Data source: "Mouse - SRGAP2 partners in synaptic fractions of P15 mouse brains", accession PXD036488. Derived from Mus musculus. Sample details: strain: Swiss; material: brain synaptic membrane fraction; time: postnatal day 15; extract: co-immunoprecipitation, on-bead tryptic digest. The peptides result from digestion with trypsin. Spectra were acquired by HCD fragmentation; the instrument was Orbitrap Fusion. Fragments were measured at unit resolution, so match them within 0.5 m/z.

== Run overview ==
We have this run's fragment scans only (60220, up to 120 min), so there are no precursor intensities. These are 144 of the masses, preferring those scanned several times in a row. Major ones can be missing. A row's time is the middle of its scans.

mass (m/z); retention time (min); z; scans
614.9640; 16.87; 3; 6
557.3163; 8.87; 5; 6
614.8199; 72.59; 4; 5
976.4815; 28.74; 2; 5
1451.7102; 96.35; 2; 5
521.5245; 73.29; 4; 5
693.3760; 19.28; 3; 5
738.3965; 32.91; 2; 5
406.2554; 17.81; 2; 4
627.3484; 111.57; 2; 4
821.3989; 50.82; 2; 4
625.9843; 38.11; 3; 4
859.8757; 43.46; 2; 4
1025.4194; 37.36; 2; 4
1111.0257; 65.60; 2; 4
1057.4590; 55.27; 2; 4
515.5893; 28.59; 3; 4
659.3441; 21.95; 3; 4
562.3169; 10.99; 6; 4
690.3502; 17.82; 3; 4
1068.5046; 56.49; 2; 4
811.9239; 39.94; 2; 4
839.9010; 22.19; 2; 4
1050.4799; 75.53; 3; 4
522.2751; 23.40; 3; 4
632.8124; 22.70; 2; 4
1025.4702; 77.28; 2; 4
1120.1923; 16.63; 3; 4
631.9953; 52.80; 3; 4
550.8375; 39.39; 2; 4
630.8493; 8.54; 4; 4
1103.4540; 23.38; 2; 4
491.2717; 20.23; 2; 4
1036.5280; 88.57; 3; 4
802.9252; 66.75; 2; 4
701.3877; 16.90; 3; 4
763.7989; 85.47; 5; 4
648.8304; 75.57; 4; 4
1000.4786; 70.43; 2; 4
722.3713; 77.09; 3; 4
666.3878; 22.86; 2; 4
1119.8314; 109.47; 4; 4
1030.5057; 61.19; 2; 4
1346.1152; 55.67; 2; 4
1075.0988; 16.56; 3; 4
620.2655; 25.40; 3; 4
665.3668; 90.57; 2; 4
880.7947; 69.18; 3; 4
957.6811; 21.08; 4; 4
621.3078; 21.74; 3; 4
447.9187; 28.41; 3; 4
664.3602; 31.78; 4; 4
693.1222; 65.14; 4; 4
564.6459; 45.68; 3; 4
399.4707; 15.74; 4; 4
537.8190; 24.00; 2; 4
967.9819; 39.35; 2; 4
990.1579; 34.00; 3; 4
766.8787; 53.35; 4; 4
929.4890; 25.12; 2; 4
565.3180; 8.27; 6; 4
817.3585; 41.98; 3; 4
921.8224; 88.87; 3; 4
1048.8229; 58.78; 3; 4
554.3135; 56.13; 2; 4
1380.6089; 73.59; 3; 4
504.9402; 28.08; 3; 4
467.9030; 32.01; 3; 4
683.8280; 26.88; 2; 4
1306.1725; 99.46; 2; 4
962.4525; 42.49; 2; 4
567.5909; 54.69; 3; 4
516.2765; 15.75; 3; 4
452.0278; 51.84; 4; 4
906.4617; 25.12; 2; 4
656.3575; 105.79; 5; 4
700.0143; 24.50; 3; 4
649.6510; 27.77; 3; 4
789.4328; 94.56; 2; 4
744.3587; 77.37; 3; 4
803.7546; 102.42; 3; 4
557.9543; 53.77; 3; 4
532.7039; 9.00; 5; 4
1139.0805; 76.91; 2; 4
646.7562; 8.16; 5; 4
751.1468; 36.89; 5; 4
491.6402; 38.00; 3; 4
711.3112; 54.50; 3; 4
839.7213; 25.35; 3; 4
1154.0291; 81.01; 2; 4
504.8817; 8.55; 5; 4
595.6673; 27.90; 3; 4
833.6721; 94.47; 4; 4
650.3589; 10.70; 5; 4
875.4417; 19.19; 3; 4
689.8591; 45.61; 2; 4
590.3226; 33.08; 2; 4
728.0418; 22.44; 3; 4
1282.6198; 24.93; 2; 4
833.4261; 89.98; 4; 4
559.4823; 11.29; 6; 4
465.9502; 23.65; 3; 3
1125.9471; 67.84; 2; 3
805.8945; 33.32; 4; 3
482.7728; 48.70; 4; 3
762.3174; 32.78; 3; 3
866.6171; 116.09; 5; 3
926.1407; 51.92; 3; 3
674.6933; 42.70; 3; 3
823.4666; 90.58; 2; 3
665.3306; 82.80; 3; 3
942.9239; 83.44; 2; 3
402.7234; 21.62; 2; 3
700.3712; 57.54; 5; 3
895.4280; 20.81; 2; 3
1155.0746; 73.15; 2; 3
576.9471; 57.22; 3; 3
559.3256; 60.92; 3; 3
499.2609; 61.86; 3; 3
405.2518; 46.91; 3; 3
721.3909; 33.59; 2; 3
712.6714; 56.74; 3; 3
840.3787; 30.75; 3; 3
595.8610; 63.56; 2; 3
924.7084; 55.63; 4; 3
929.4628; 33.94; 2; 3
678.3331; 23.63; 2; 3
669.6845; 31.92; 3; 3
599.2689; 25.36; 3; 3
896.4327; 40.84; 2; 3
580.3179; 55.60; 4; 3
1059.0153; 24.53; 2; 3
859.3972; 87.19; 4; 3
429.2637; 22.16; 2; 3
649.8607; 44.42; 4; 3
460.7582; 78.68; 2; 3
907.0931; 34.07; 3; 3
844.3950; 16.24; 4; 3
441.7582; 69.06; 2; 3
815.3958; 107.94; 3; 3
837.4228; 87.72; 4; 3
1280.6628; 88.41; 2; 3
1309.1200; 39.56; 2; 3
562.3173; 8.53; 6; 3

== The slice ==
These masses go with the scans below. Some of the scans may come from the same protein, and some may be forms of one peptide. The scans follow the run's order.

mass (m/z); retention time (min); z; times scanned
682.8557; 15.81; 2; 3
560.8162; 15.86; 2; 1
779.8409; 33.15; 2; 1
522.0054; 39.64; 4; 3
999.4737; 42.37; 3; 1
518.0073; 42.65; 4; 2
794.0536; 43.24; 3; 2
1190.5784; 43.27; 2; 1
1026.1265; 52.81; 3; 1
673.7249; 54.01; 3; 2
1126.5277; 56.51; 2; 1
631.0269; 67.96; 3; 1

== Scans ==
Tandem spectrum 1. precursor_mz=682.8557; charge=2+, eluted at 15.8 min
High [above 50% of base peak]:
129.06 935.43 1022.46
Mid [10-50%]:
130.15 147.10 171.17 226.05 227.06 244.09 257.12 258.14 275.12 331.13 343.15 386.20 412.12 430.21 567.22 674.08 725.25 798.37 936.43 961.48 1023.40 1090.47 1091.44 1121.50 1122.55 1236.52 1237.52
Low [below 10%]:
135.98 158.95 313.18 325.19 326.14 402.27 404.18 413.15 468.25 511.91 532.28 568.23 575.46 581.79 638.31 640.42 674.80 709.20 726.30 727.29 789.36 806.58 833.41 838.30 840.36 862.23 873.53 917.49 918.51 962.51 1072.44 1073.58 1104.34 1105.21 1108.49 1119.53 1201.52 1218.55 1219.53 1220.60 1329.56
Call: KDVSPLSAYEQK - 99%
Protein: EH domain-binding protein 1 (Ehbp1, Q69ZW3)
Labelled peaks: 147.10 (y1) | 275.12 (y2) | 404.18 (y3) | 567.22 (y4) | 638.31 (y5) | 725.25 (y6) | 838.30 (y7) | 935.43 (y8) | 468.25 (y8++) | 1022.46 (y9) | 511.91 (y9++) | 1121.50 (y10) | 1236.52 (y11) | 244.09 (b2) | 343.15 (b3) | 430.21 (b4) | 640.42 (b6) | 798.37 (b8) | 961.48 (b9) | 1090.47 (b10) | 1218.55 (b11) | 129.06 (y1-H2O) | 257.12 (y2-H2O) | 258.14 (y2-NH3) | 386.20 (y3-H2O) | 917.49 (y8-H2O) | 1219.53 (y11-NH3) | 226.05 (b2-H2O) | 325.19 (b3-H2O) | 412.12 (b4-H2O) | 709.20 (b7-H2O) | 1072.44 (b10-H2O) | 1201.52 (b11-NH3) | 402.27 (a4) | 674.08 (p-H2O++) | 674.80 (p-NH3++) | 135.98 (immonium Y) | 568.23 (y4 isotope) | 726.30 (y6 isotope) | 936.43 (y8 isotope) | 962.51 (b9 isotope) | 1023.40 (y9 isotope) | 1091.44 (b10 isotope) | 1122.55 (y10 isotope) | 1220.60 (y11-NH3 isotope) | 1237.52 (y11 isotope)

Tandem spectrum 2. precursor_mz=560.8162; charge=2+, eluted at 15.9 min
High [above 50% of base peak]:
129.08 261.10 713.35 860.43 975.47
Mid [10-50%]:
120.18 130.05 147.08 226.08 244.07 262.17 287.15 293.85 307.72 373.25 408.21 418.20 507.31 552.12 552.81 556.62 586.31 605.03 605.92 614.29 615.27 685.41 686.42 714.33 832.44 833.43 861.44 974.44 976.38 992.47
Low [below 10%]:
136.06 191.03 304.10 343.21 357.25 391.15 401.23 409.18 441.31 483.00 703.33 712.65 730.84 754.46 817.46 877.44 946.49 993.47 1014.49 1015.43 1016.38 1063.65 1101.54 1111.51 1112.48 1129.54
Call: FRNPVVFNK - 99%
Protein: EH domain-binding protein 1 (Ehbp1, Q69ZW3)
Labelled peaks: 147.08 (y1) | 261.10 (y2) | 408.21 (y3) | 507.31 (y4) | 703.33 (y6) | 817.46 (y7) | 304.10 (b2) | 418.20 (b3) | 614.29 (b5) | 307.72 (b5++) | 713.35 (b6) | 357.25 (b6++) | 860.43 (b7) | 974.44 (b8) | 129.08 (y1-H2O) | 244.07 (y2-NH3) | 391.15 (y3-NH3) | 287.15 (b2-NH3) | 401.23 (b3-NH3) | 586.31 (a5) | 946.49 (a8) | 615.27 (b5 isotope) | 714.33 (b6 isotope) | 861.44 (b7 isotope)

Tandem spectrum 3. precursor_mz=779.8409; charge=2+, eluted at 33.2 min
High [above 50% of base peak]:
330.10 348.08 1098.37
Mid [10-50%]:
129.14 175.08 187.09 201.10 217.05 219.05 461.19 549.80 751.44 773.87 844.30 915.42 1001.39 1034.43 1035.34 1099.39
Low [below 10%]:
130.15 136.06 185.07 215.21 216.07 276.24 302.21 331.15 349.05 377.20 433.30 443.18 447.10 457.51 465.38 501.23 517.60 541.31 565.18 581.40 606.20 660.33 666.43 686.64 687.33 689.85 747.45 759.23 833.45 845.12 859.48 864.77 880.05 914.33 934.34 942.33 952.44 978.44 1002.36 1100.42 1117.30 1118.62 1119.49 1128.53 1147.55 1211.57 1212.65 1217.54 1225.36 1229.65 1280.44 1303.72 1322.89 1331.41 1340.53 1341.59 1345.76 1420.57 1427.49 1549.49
Call: MSELPSYGEM(+15.99)AAEK - 99%
Protein: EH domain-binding protein 1 (Ehbp1, Q69ZW3)
Labelled peaks: 276.24 (y2) | 565.18 (y5) | 751.44 (y7) | 914.33 (y8) | 1001.39 (y9) | 501.23 (y9++) | 1098.37 (y10) | 549.80 (y10++) | 1211.57 (y11) | 606.20 (y11++) | 1340.53 (y12) | 1427.49 (y13) | 219.05 (b2) | 348.08 (b3) | 461.19 (b4) | 129.14 (y1-H2O) | 201.10 (b2-H2O) | 330.10 (b3-H2O) | 443.18 (b4-H2O) | 136.06 (immonium Y) | 1002.36 (y9 isotope) | 1099.39 (y10 isotope) | 1212.65 (y11 isotope) | 1341.59 (y12 isotope)

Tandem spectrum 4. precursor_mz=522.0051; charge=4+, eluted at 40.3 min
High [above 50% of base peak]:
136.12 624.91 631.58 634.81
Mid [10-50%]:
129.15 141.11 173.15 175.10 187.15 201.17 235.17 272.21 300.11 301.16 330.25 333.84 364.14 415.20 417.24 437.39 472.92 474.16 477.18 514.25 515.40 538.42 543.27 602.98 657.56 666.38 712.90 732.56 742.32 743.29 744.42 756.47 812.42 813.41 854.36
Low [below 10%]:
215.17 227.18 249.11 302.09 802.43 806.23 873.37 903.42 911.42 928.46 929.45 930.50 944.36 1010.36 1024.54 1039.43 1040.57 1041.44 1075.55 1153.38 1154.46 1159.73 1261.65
Call: M(+15.99)SELPSYGEMAAEKLKER - 99%
Protein: EH domain-binding protein 1 (Ehbp1, Q69ZW3)
Labelled peaks: 175.10 (y1) | 802.43 (y6) | 873.37 (y7) | 437.39 (y7++) | 944.36 (y8) | 472.92 (y8++) | 1075.55 (y9) | 538.42 (y9++) | 602.98 (y10++) | 1261.65 (y11) | 631.58 (y11++) | 712.90 (y12++) | 756.47 (y13++) | 235.17 (b2) | 364.14 (b3) | 477.18 (b4) | 1010.36 (b9) | 415.20 (y3-NH3) | 806.23 (b7-H2O) | 136.12 (immonium Y)

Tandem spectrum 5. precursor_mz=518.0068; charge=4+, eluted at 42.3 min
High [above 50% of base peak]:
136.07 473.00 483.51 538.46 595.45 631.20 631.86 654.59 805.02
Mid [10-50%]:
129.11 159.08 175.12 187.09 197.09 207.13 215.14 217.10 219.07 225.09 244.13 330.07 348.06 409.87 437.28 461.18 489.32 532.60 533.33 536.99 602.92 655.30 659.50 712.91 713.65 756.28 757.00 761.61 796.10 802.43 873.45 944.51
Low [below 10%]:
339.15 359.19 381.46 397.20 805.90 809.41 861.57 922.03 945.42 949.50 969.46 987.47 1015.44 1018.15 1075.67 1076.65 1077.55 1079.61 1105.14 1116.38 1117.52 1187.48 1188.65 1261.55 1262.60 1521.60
Compared with scan 4, this peptide measures about 15.99 Da lighter. Recurring here: that scan's y8++, y9, y9++, y10++, y11, y11++, y12++ and y13++. Shifted by that mass: that scan's b2 to 219.07, b3 to 348.06, b4 to 461.18.
Call: MSELPSYGEMAAEKLKER - 99%
Protein: EH domain-binding protein 1 (Ehbp1, Q69ZW3)
Labelled peaks: 175.12 (y1) | 217.10 (y3++) | 802.43 (y6) | 873.45 (y7) | 437.28 (y7++) | 944.51 (y8) | 473.00 (y8++) | 1075.67 (y9) | 538.46 (y9++) | 359.19 (y9+++) | 602.92 (y10++) | 1261.55 (y11) | 631.20 (y11++) | 712.91 (y12++) | 756.28 (y13++) | 805.02 (y14++) | 536.99 (y14+++) | 861.57 (y15++) | 969.46 (y17++) | 219.07 (b2) | 348.06 (b3) | 461.18 (b4) | 796.10 (y14-H2O++) | 330.07 (b3-H2O) | 136.07 (immonium Y) | 1076.65 (y9 isotope)

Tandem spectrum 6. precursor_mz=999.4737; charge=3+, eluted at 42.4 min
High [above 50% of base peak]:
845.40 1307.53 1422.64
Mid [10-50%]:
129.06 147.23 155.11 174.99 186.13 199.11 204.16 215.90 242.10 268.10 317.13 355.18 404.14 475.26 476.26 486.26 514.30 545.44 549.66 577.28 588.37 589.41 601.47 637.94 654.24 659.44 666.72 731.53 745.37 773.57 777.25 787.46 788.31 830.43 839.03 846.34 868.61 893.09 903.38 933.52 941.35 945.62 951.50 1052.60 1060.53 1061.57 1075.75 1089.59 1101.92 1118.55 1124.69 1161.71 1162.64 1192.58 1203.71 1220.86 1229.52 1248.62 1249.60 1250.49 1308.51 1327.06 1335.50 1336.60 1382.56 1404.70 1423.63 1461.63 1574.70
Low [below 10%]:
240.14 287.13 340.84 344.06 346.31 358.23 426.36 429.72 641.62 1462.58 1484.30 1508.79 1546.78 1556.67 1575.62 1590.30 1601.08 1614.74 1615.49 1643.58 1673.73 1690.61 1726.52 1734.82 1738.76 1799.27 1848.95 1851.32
Call: SQQSSARTSGSDDPGLSSSTDSAQALASLGK - 99%
Protein: EH domain-binding protein 1 (Ehbp1, Q69ZW3)
Labelled peaks: 147.23 (y1) | 204.16 (y2) | 317.13 (y3) | 404.14 (y4) | 475.26 (y5) | 588.37 (y6) | 659.44 (y7) | 787.46 (y8) | 429.72 (y9++) | 945.62 (y10) | 1060.53 (y11) | 1161.71 (y12) | 1248.62 (y13) | 1335.50 (y14) | 1422.64 (y15) | 845.40 (y18++) | 903.38 (y19++) | 1327.06 (y28++) | 344.06 (b3) | 745.37 (b7) | 933.52 (b9) | 1192.58 (b12) | 1307.53 (b13) | 654.24 (b13++) | 1461.63 (b15) | 731.53 (b15++) | 1574.70 (b16) | 129.06 (y1-H2O) | 186.13 (y2-H2O) | 951.50 (y20-H2O++) | 199.11 (b2-NH3) | 1556.67 (b16-H2O) | 1404.70 (b14 or y15-H2O) | 476.26 (y5 isotope) | 589.41 (y6 isotope) | 788.31 (y8 isotope) | 1061.57 (y11 isotope) | 1162.64 (y12 isotope) | 1249.60 (y13 isotope) | 1308.51 (b13 isotope) | 1336.60 (y14 isotope) | 1423.63 (y15 isotope) | 1462.58 (b15 isotope) | 1575.62 (b16 isotope)

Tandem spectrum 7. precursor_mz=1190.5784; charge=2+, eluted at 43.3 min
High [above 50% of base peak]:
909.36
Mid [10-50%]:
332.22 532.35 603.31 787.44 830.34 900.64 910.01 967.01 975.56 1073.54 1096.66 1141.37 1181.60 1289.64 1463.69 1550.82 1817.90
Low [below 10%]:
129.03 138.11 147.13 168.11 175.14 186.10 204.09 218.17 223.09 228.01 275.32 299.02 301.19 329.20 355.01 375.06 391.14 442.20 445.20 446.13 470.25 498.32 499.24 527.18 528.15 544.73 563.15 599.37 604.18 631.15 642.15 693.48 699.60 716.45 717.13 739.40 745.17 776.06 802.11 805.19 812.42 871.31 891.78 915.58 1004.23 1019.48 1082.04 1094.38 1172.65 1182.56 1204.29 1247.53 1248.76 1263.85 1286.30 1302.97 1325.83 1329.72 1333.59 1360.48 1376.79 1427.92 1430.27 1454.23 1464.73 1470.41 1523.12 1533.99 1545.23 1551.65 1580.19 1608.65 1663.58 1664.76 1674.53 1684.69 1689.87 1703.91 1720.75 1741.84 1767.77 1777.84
Call: TSGSDDPGLSSSTDSAQALASLGKK - 99%
Protein: EH domain-binding protein 1 (Ehbp1, Q69ZW3)
Labelled peaks: 147.13 (y1) | 332.22 (y3) | 445.20 (y4) | 532.35 (y5) | 603.31 (y6) | 716.45 (y7) | 787.44 (y8) | 915.58 (y9) | 1073.54 (y11) | 1289.64 (y13) | 1376.79 (y14) | 1463.69 (y15) | 1550.82 (y16) | 1817.90 (y19) | 909.36 (y19++) | 967.01 (y20++) | 1096.66 (y23++) | 563.15 (b6) | 717.13 (b8) | 830.34 (b9) | 1004.23 (b11) | 1777.84 (b19) | 129.03 (y1-H2O) | 1703.91 (y18-NH3) | 900.64 (y19-H2O++) | 228.01 (b3-H2O) | 642.15 (b7-H2O) | 812.42 (b9-H2O) | 218.17 (a3) | 1181.60 (p-H2O++) | 604.18 (y6 isotope) | 1464.73 (y15 isotope) | 1551.65 (y16 isotope)

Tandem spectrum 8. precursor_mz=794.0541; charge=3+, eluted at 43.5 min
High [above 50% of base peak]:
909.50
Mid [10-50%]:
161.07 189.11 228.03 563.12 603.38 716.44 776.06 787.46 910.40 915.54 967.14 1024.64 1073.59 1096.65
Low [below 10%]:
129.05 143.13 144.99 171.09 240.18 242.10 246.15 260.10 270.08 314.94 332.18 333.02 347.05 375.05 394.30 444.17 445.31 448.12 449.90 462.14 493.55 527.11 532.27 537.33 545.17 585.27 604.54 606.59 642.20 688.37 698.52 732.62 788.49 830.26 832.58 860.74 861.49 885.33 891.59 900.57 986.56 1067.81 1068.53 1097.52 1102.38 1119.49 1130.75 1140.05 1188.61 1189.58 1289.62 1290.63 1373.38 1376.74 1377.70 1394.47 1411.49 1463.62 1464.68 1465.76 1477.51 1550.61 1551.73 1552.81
Same neutral mass as scan 7, at another charge and at about the same time. Shared peaks include scan 7's y9, y11, y13, y14, y15, y19++, y20++ and y23++.
Call: TSGSDDPGLSSSTDSAQALASLGKK - 99%
Protein: EH domain-binding protein 1 (Ehbp1, Q69ZW3)
Labelled peaks: 332.18 (y3) | 532.27 (y5) | 603.38 (y6) | 716.44 (y7) | 787.46 (y8) | 394.30 (y8++) | 915.54 (y9) | 986.56 (y10) | 1073.59 (y11) | 1188.61 (y12) | 1289.62 (y13) | 1376.74 (y14) | 1463.62 (y15) | 776.06 (y16++) | 832.58 (y17++) | 909.50 (y19++) | 967.14 (y20++) | 1024.64 (y21++) | 1068.53 (y22++) | 1096.65 (y23++) | 1140.05 (y24++) | 189.11 (b2) | 246.15 (b3) | 448.12 (b5) | 563.12 (b6) | 830.26 (b9) | 1394.47 (b15) | 129.05 (y1-H2O) | 900.57 (y19-H2O++) | 171.09 (b2-H2O) | 228.03 (b3-H2O) | 545.17 (b6-H2O) | 642.20 (b7-H2O) | 161.07 (a2) | 604.54 (y6 isotope) | 788.49 (y8 isotope) | 1189.58 (y12 isotope) | 1290.63 (y13 isotope) | 1377.70 (y14 isotope) | 1464.68 (y15 isotope)

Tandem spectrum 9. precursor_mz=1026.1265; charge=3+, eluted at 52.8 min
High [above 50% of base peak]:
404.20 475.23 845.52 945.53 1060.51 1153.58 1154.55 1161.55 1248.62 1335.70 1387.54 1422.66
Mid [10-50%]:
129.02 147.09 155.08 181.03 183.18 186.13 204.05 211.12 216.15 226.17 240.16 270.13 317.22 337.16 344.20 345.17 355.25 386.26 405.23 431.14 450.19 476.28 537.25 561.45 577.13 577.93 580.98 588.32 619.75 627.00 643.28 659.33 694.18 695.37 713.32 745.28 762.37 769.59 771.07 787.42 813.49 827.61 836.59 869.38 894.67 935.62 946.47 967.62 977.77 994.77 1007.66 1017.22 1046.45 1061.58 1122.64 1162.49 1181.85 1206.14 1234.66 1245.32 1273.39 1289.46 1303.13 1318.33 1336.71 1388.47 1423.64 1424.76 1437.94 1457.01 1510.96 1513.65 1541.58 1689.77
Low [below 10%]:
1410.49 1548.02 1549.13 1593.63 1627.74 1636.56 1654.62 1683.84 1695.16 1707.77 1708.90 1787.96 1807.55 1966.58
Call: SQQSSARTSGS(+79.97)DDPGLSSSTDSAQALASLGK - 40% or SQQSSARTS(+79.97)GSDDPGLSSSTDSAQALASLGK - 30% or SQQSSART(+79.97)SGSDDPGLSSSTDSAQALASLGK - 15% or SQQSS(+79.97)ARTSGSDDPGLSSSTDSAQALASLGK - 10%
Localization is not certain.
Protein: EH domain-binding protein 1 (Ehbp1, Q69ZW3)
Labelled peaks, taking the likeliest candidate: 147.09 (y1) | 204.05 (y2) | 317.22 (y3) | 404.20 (y4) | 475.23 (y5) | 588.32 (y6) | 659.33 (y7) | 787.42 (y8) | 945.53 (y10) | 1060.51 (y11) | 1161.55 (y12) | 1248.62 (y13) | 1335.70 (y14) | 1422.66 (y15) | 1689.77 (y18) | 845.52 (y18++) | 216.15 (b2) | 344.20 (b3) | 431.14 (b4) | 745.28 (b7) | 1387.54 (b13) | 1541.58 (b15) | 771.07 (b15++) | 1654.62 (b16) | 827.61 (b16++) | 1245.32 (b25++) | 129.02 (y1-H2O) | 186.13 (y2-H2O) | 386.26 (y4-H2O) | 836.59 (y18-H2O++) | 1787.96 (y19-NH3) | 1318.33 (y28-H3PO4++) | 1289.46 (b13-H3PO4) | 762.37 (b15-H2O++) | 1636.56 (b16-H2O) | 694.18 (b13++ or b14-H3PO4++) | 405.23 (y4 isotope) | 476.28 (y5 isotope) | 946.47 (y10 isotope) | 1162.49 (y12 isotope) | 1336.71 (y14 isotope) | 1388.47 (b13 isotope) | 1423.64 (y15 isotope)

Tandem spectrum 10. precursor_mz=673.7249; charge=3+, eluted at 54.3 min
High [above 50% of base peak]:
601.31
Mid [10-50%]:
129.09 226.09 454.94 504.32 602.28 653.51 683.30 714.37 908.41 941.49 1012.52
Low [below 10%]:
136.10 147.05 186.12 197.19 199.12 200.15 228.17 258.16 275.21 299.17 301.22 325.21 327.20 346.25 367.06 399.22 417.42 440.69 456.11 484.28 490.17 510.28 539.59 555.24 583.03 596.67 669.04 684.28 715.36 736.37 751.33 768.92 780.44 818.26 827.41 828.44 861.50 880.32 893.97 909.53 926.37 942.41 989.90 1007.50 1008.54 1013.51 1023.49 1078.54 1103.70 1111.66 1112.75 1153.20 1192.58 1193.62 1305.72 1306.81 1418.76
Call: KLLEAQPQVANLLPSAAQK - 99%
Protein: EH domain-binding protein 1 (Ehbp1, Q69ZW3)
Labelled peaks: 147.05 (y1) | 275.21 (y2) | 346.25 (y3) | 601.31 (y6) | 301.22 (y6++) | 714.37 (y7) | 827.41 (y8) | 941.49 (y9) | 1012.52 (y10) | 1111.66 (y11) | 669.04 (y13++) | 484.28 (b4) | 555.24 (b5) | 683.30 (b6) | 780.44 (b7) | 908.41 (b8) | 454.94 (b8++) | 1007.50 (b9) | 1078.54 (b10) | 1192.58 (b11) | 596.67 (b11++) | 1305.72 (b12) | 653.51 (b12++) | 1418.76 (b13) | 258.16 (y2-NH3) | 399.22 (y4-H2O) | 327.20 (a3) | 129.09 (y1-H2O or y2-H2O++) | 504.32 (b9++ or y5) | 602.28 (y6 isotope) | 684.28 (b6 isotope) | 715.36 (y7 isotope) | 909.53 (b8 isotope) | 942.41 (y9 isotope) | 1008.54 (b9 isotope) | 1013.51 (y10 isotope) | 1112.75 (y11 isotope) | 1193.62 (b11 isotope) | 1306.81 (b12 isotope)

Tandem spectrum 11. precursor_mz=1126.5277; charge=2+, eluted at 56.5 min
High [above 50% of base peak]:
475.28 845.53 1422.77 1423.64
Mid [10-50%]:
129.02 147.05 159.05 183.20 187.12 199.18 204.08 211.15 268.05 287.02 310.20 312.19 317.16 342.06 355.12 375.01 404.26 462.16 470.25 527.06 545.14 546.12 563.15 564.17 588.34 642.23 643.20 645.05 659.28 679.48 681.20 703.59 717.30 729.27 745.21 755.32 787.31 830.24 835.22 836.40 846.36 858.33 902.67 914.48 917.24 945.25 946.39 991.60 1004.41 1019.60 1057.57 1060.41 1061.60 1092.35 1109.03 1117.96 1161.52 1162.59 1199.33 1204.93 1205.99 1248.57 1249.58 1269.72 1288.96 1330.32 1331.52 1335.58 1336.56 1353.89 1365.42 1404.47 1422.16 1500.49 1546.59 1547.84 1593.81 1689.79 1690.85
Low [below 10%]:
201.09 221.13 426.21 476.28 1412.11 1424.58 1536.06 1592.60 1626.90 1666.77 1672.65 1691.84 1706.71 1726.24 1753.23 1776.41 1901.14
Against scan 8, the neutral mass is about 128.10 Da lighter. Recurring here: scan 8's b6 and b9. Moved by the same mass: that scan's y3 to 204.08 (y2 here), y5 to 404.26 (y4 here), y6 to 475.28 (y5 here), y7 to 588.34 (y6 here), y8 to 659.28 (y7 here).
Call: TSGSDDPGLSSSTDSAQALASLGK - 99%
Protein: EH domain-binding protein 1 (Ehbp1, Q69ZW3)
Labelled peaks: 147.05 (y1) | 204.08 (y2) | 317.16 (y3) | 404.26 (y4) | 475.28 (y5) | 588.34 (y6) | 659.28 (y7) | 787.31 (y8) | 858.33 (y9) | 1060.41 (y11) | 1161.52 (y12) | 1248.57 (y13) | 1335.58 (y14) | 1422.77 (y15) | 1689.79 (y18) | 845.53 (y18++) | 563.15 (b6) | 717.30 (b8) | 830.24 (b9) | 917.24 (b10) | 1004.41 (b11) | 129.02 (y1-H2O) | 1672.65 (y18-NH3) | 545.14 (b6-H2O) | 642.23 (b7-H2O or y7-NH3) | 476.28 (y5 isotope) | 546.12 (b6-H2O isotope) | 564.17 (b6 isotope) | 1061.60 (y11 isotope) | 1336.56 (y14 isotope) | 1423.64 (y15 isotope) | 1690.85 (y18 isotope)

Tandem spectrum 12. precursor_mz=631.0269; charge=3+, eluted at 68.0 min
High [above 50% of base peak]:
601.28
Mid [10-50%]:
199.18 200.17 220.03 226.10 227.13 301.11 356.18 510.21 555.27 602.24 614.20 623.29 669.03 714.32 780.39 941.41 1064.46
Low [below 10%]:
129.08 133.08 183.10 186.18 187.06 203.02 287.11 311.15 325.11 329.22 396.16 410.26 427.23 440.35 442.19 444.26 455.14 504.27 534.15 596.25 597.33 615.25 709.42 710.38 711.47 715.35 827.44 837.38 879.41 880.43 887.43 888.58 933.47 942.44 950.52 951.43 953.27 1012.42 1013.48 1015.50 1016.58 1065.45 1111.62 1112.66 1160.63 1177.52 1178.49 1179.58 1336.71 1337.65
Against scan 10, the neutral mass is about 128.09 Da lighter. Shared peaks include that scan's y6, y6++, y7, y8, y9, y10, y11 and y13++. Shifted by that mass: that scan's b4 to 356.18 (b3 here), b5 to 427.23 (b4 here), b6 to 555.27 (b5 here), b8 to 780.39 (b7 here), b9 to 879.41 (b8 here).
Call: LLEAQPQVANLLPSAAQK - 99%
Protein: EH domain-binding protein 1 (Ehbp1, Q69ZW3)
Labelled peaks: 504.27 (y5) | 601.28 (y6) | 301.11 (y6++) | 714.32 (y7) | 827.44 (y8) | 941.41 (y9) | 1012.42 (y10) | 1111.62 (y11) | 1336.71 (y13) | 669.03 (y13++) | 227.13 (b2) | 356.18 (b3) | 427.23 (b4) | 555.27 (b5) | 780.39 (b7) | 879.41 (b8) | 950.52 (b9) | 1064.46 (b10) | 1177.52 (b11) | 129.08 (y1-H2O) | 933.47 (b9-NH3) | 1160.63 (b11-NH3) | 199.18 (a2) | 602.24 (y6 isotope) | 715.35 (y7 isotope) | 942.44 (y9 isotope) | 1013.48 (y10 isotope) | 1065.45 (b10 isotope) | 1178.49 (b11 isotope) | 1337.65 (y13 isotope)

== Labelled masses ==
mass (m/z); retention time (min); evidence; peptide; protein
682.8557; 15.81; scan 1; KDVSPLSAYEQK; Ehbp1
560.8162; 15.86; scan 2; FRNPVVFNK; Ehbp1
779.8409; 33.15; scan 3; MSELPSYGEM(+15.99)AAEK; Ehbp1
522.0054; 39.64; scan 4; M(+15.99)SELPSYGEMAAEKLKER; Ehbp1
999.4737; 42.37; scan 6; SQQSSARTSGSDDPGLSSSTDSAQALASLGK; Ehbp1
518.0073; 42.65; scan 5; MSELPSYGEMAAEKLKER; Ehbp1
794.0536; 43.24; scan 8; TSGSDDPGLSSSTDSAQALASLGKK; Ehbp1
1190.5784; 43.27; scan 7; TSGSDDPGLSSSTDSAQALASLGKK; Ehbp1
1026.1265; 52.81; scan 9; SQQSSARTSGS(+79.97)DDPGLSSSTDSAQALASLGK (site uncertain); Ehbp1
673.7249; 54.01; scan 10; KLLEAQPQVANLLPSAAQK; Ehbp1
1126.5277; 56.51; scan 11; TSGSDDPGLSSSTDSAQALASLGK; Ehbp1
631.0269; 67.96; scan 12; LLEAQPQVANLLPSAAQK; Ehbp1

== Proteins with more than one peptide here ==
- Scans 1, 2, 3, 4, 5, 6, 7, 8, 9, 10, 11 and 12: 9 peptides of EH domain-binding protein 1 (Ehbp1, Q69ZW3). These scans cover residues 666-697, 716-727, 885-902, 956-974 and 1003-1011 of its 1231 residues.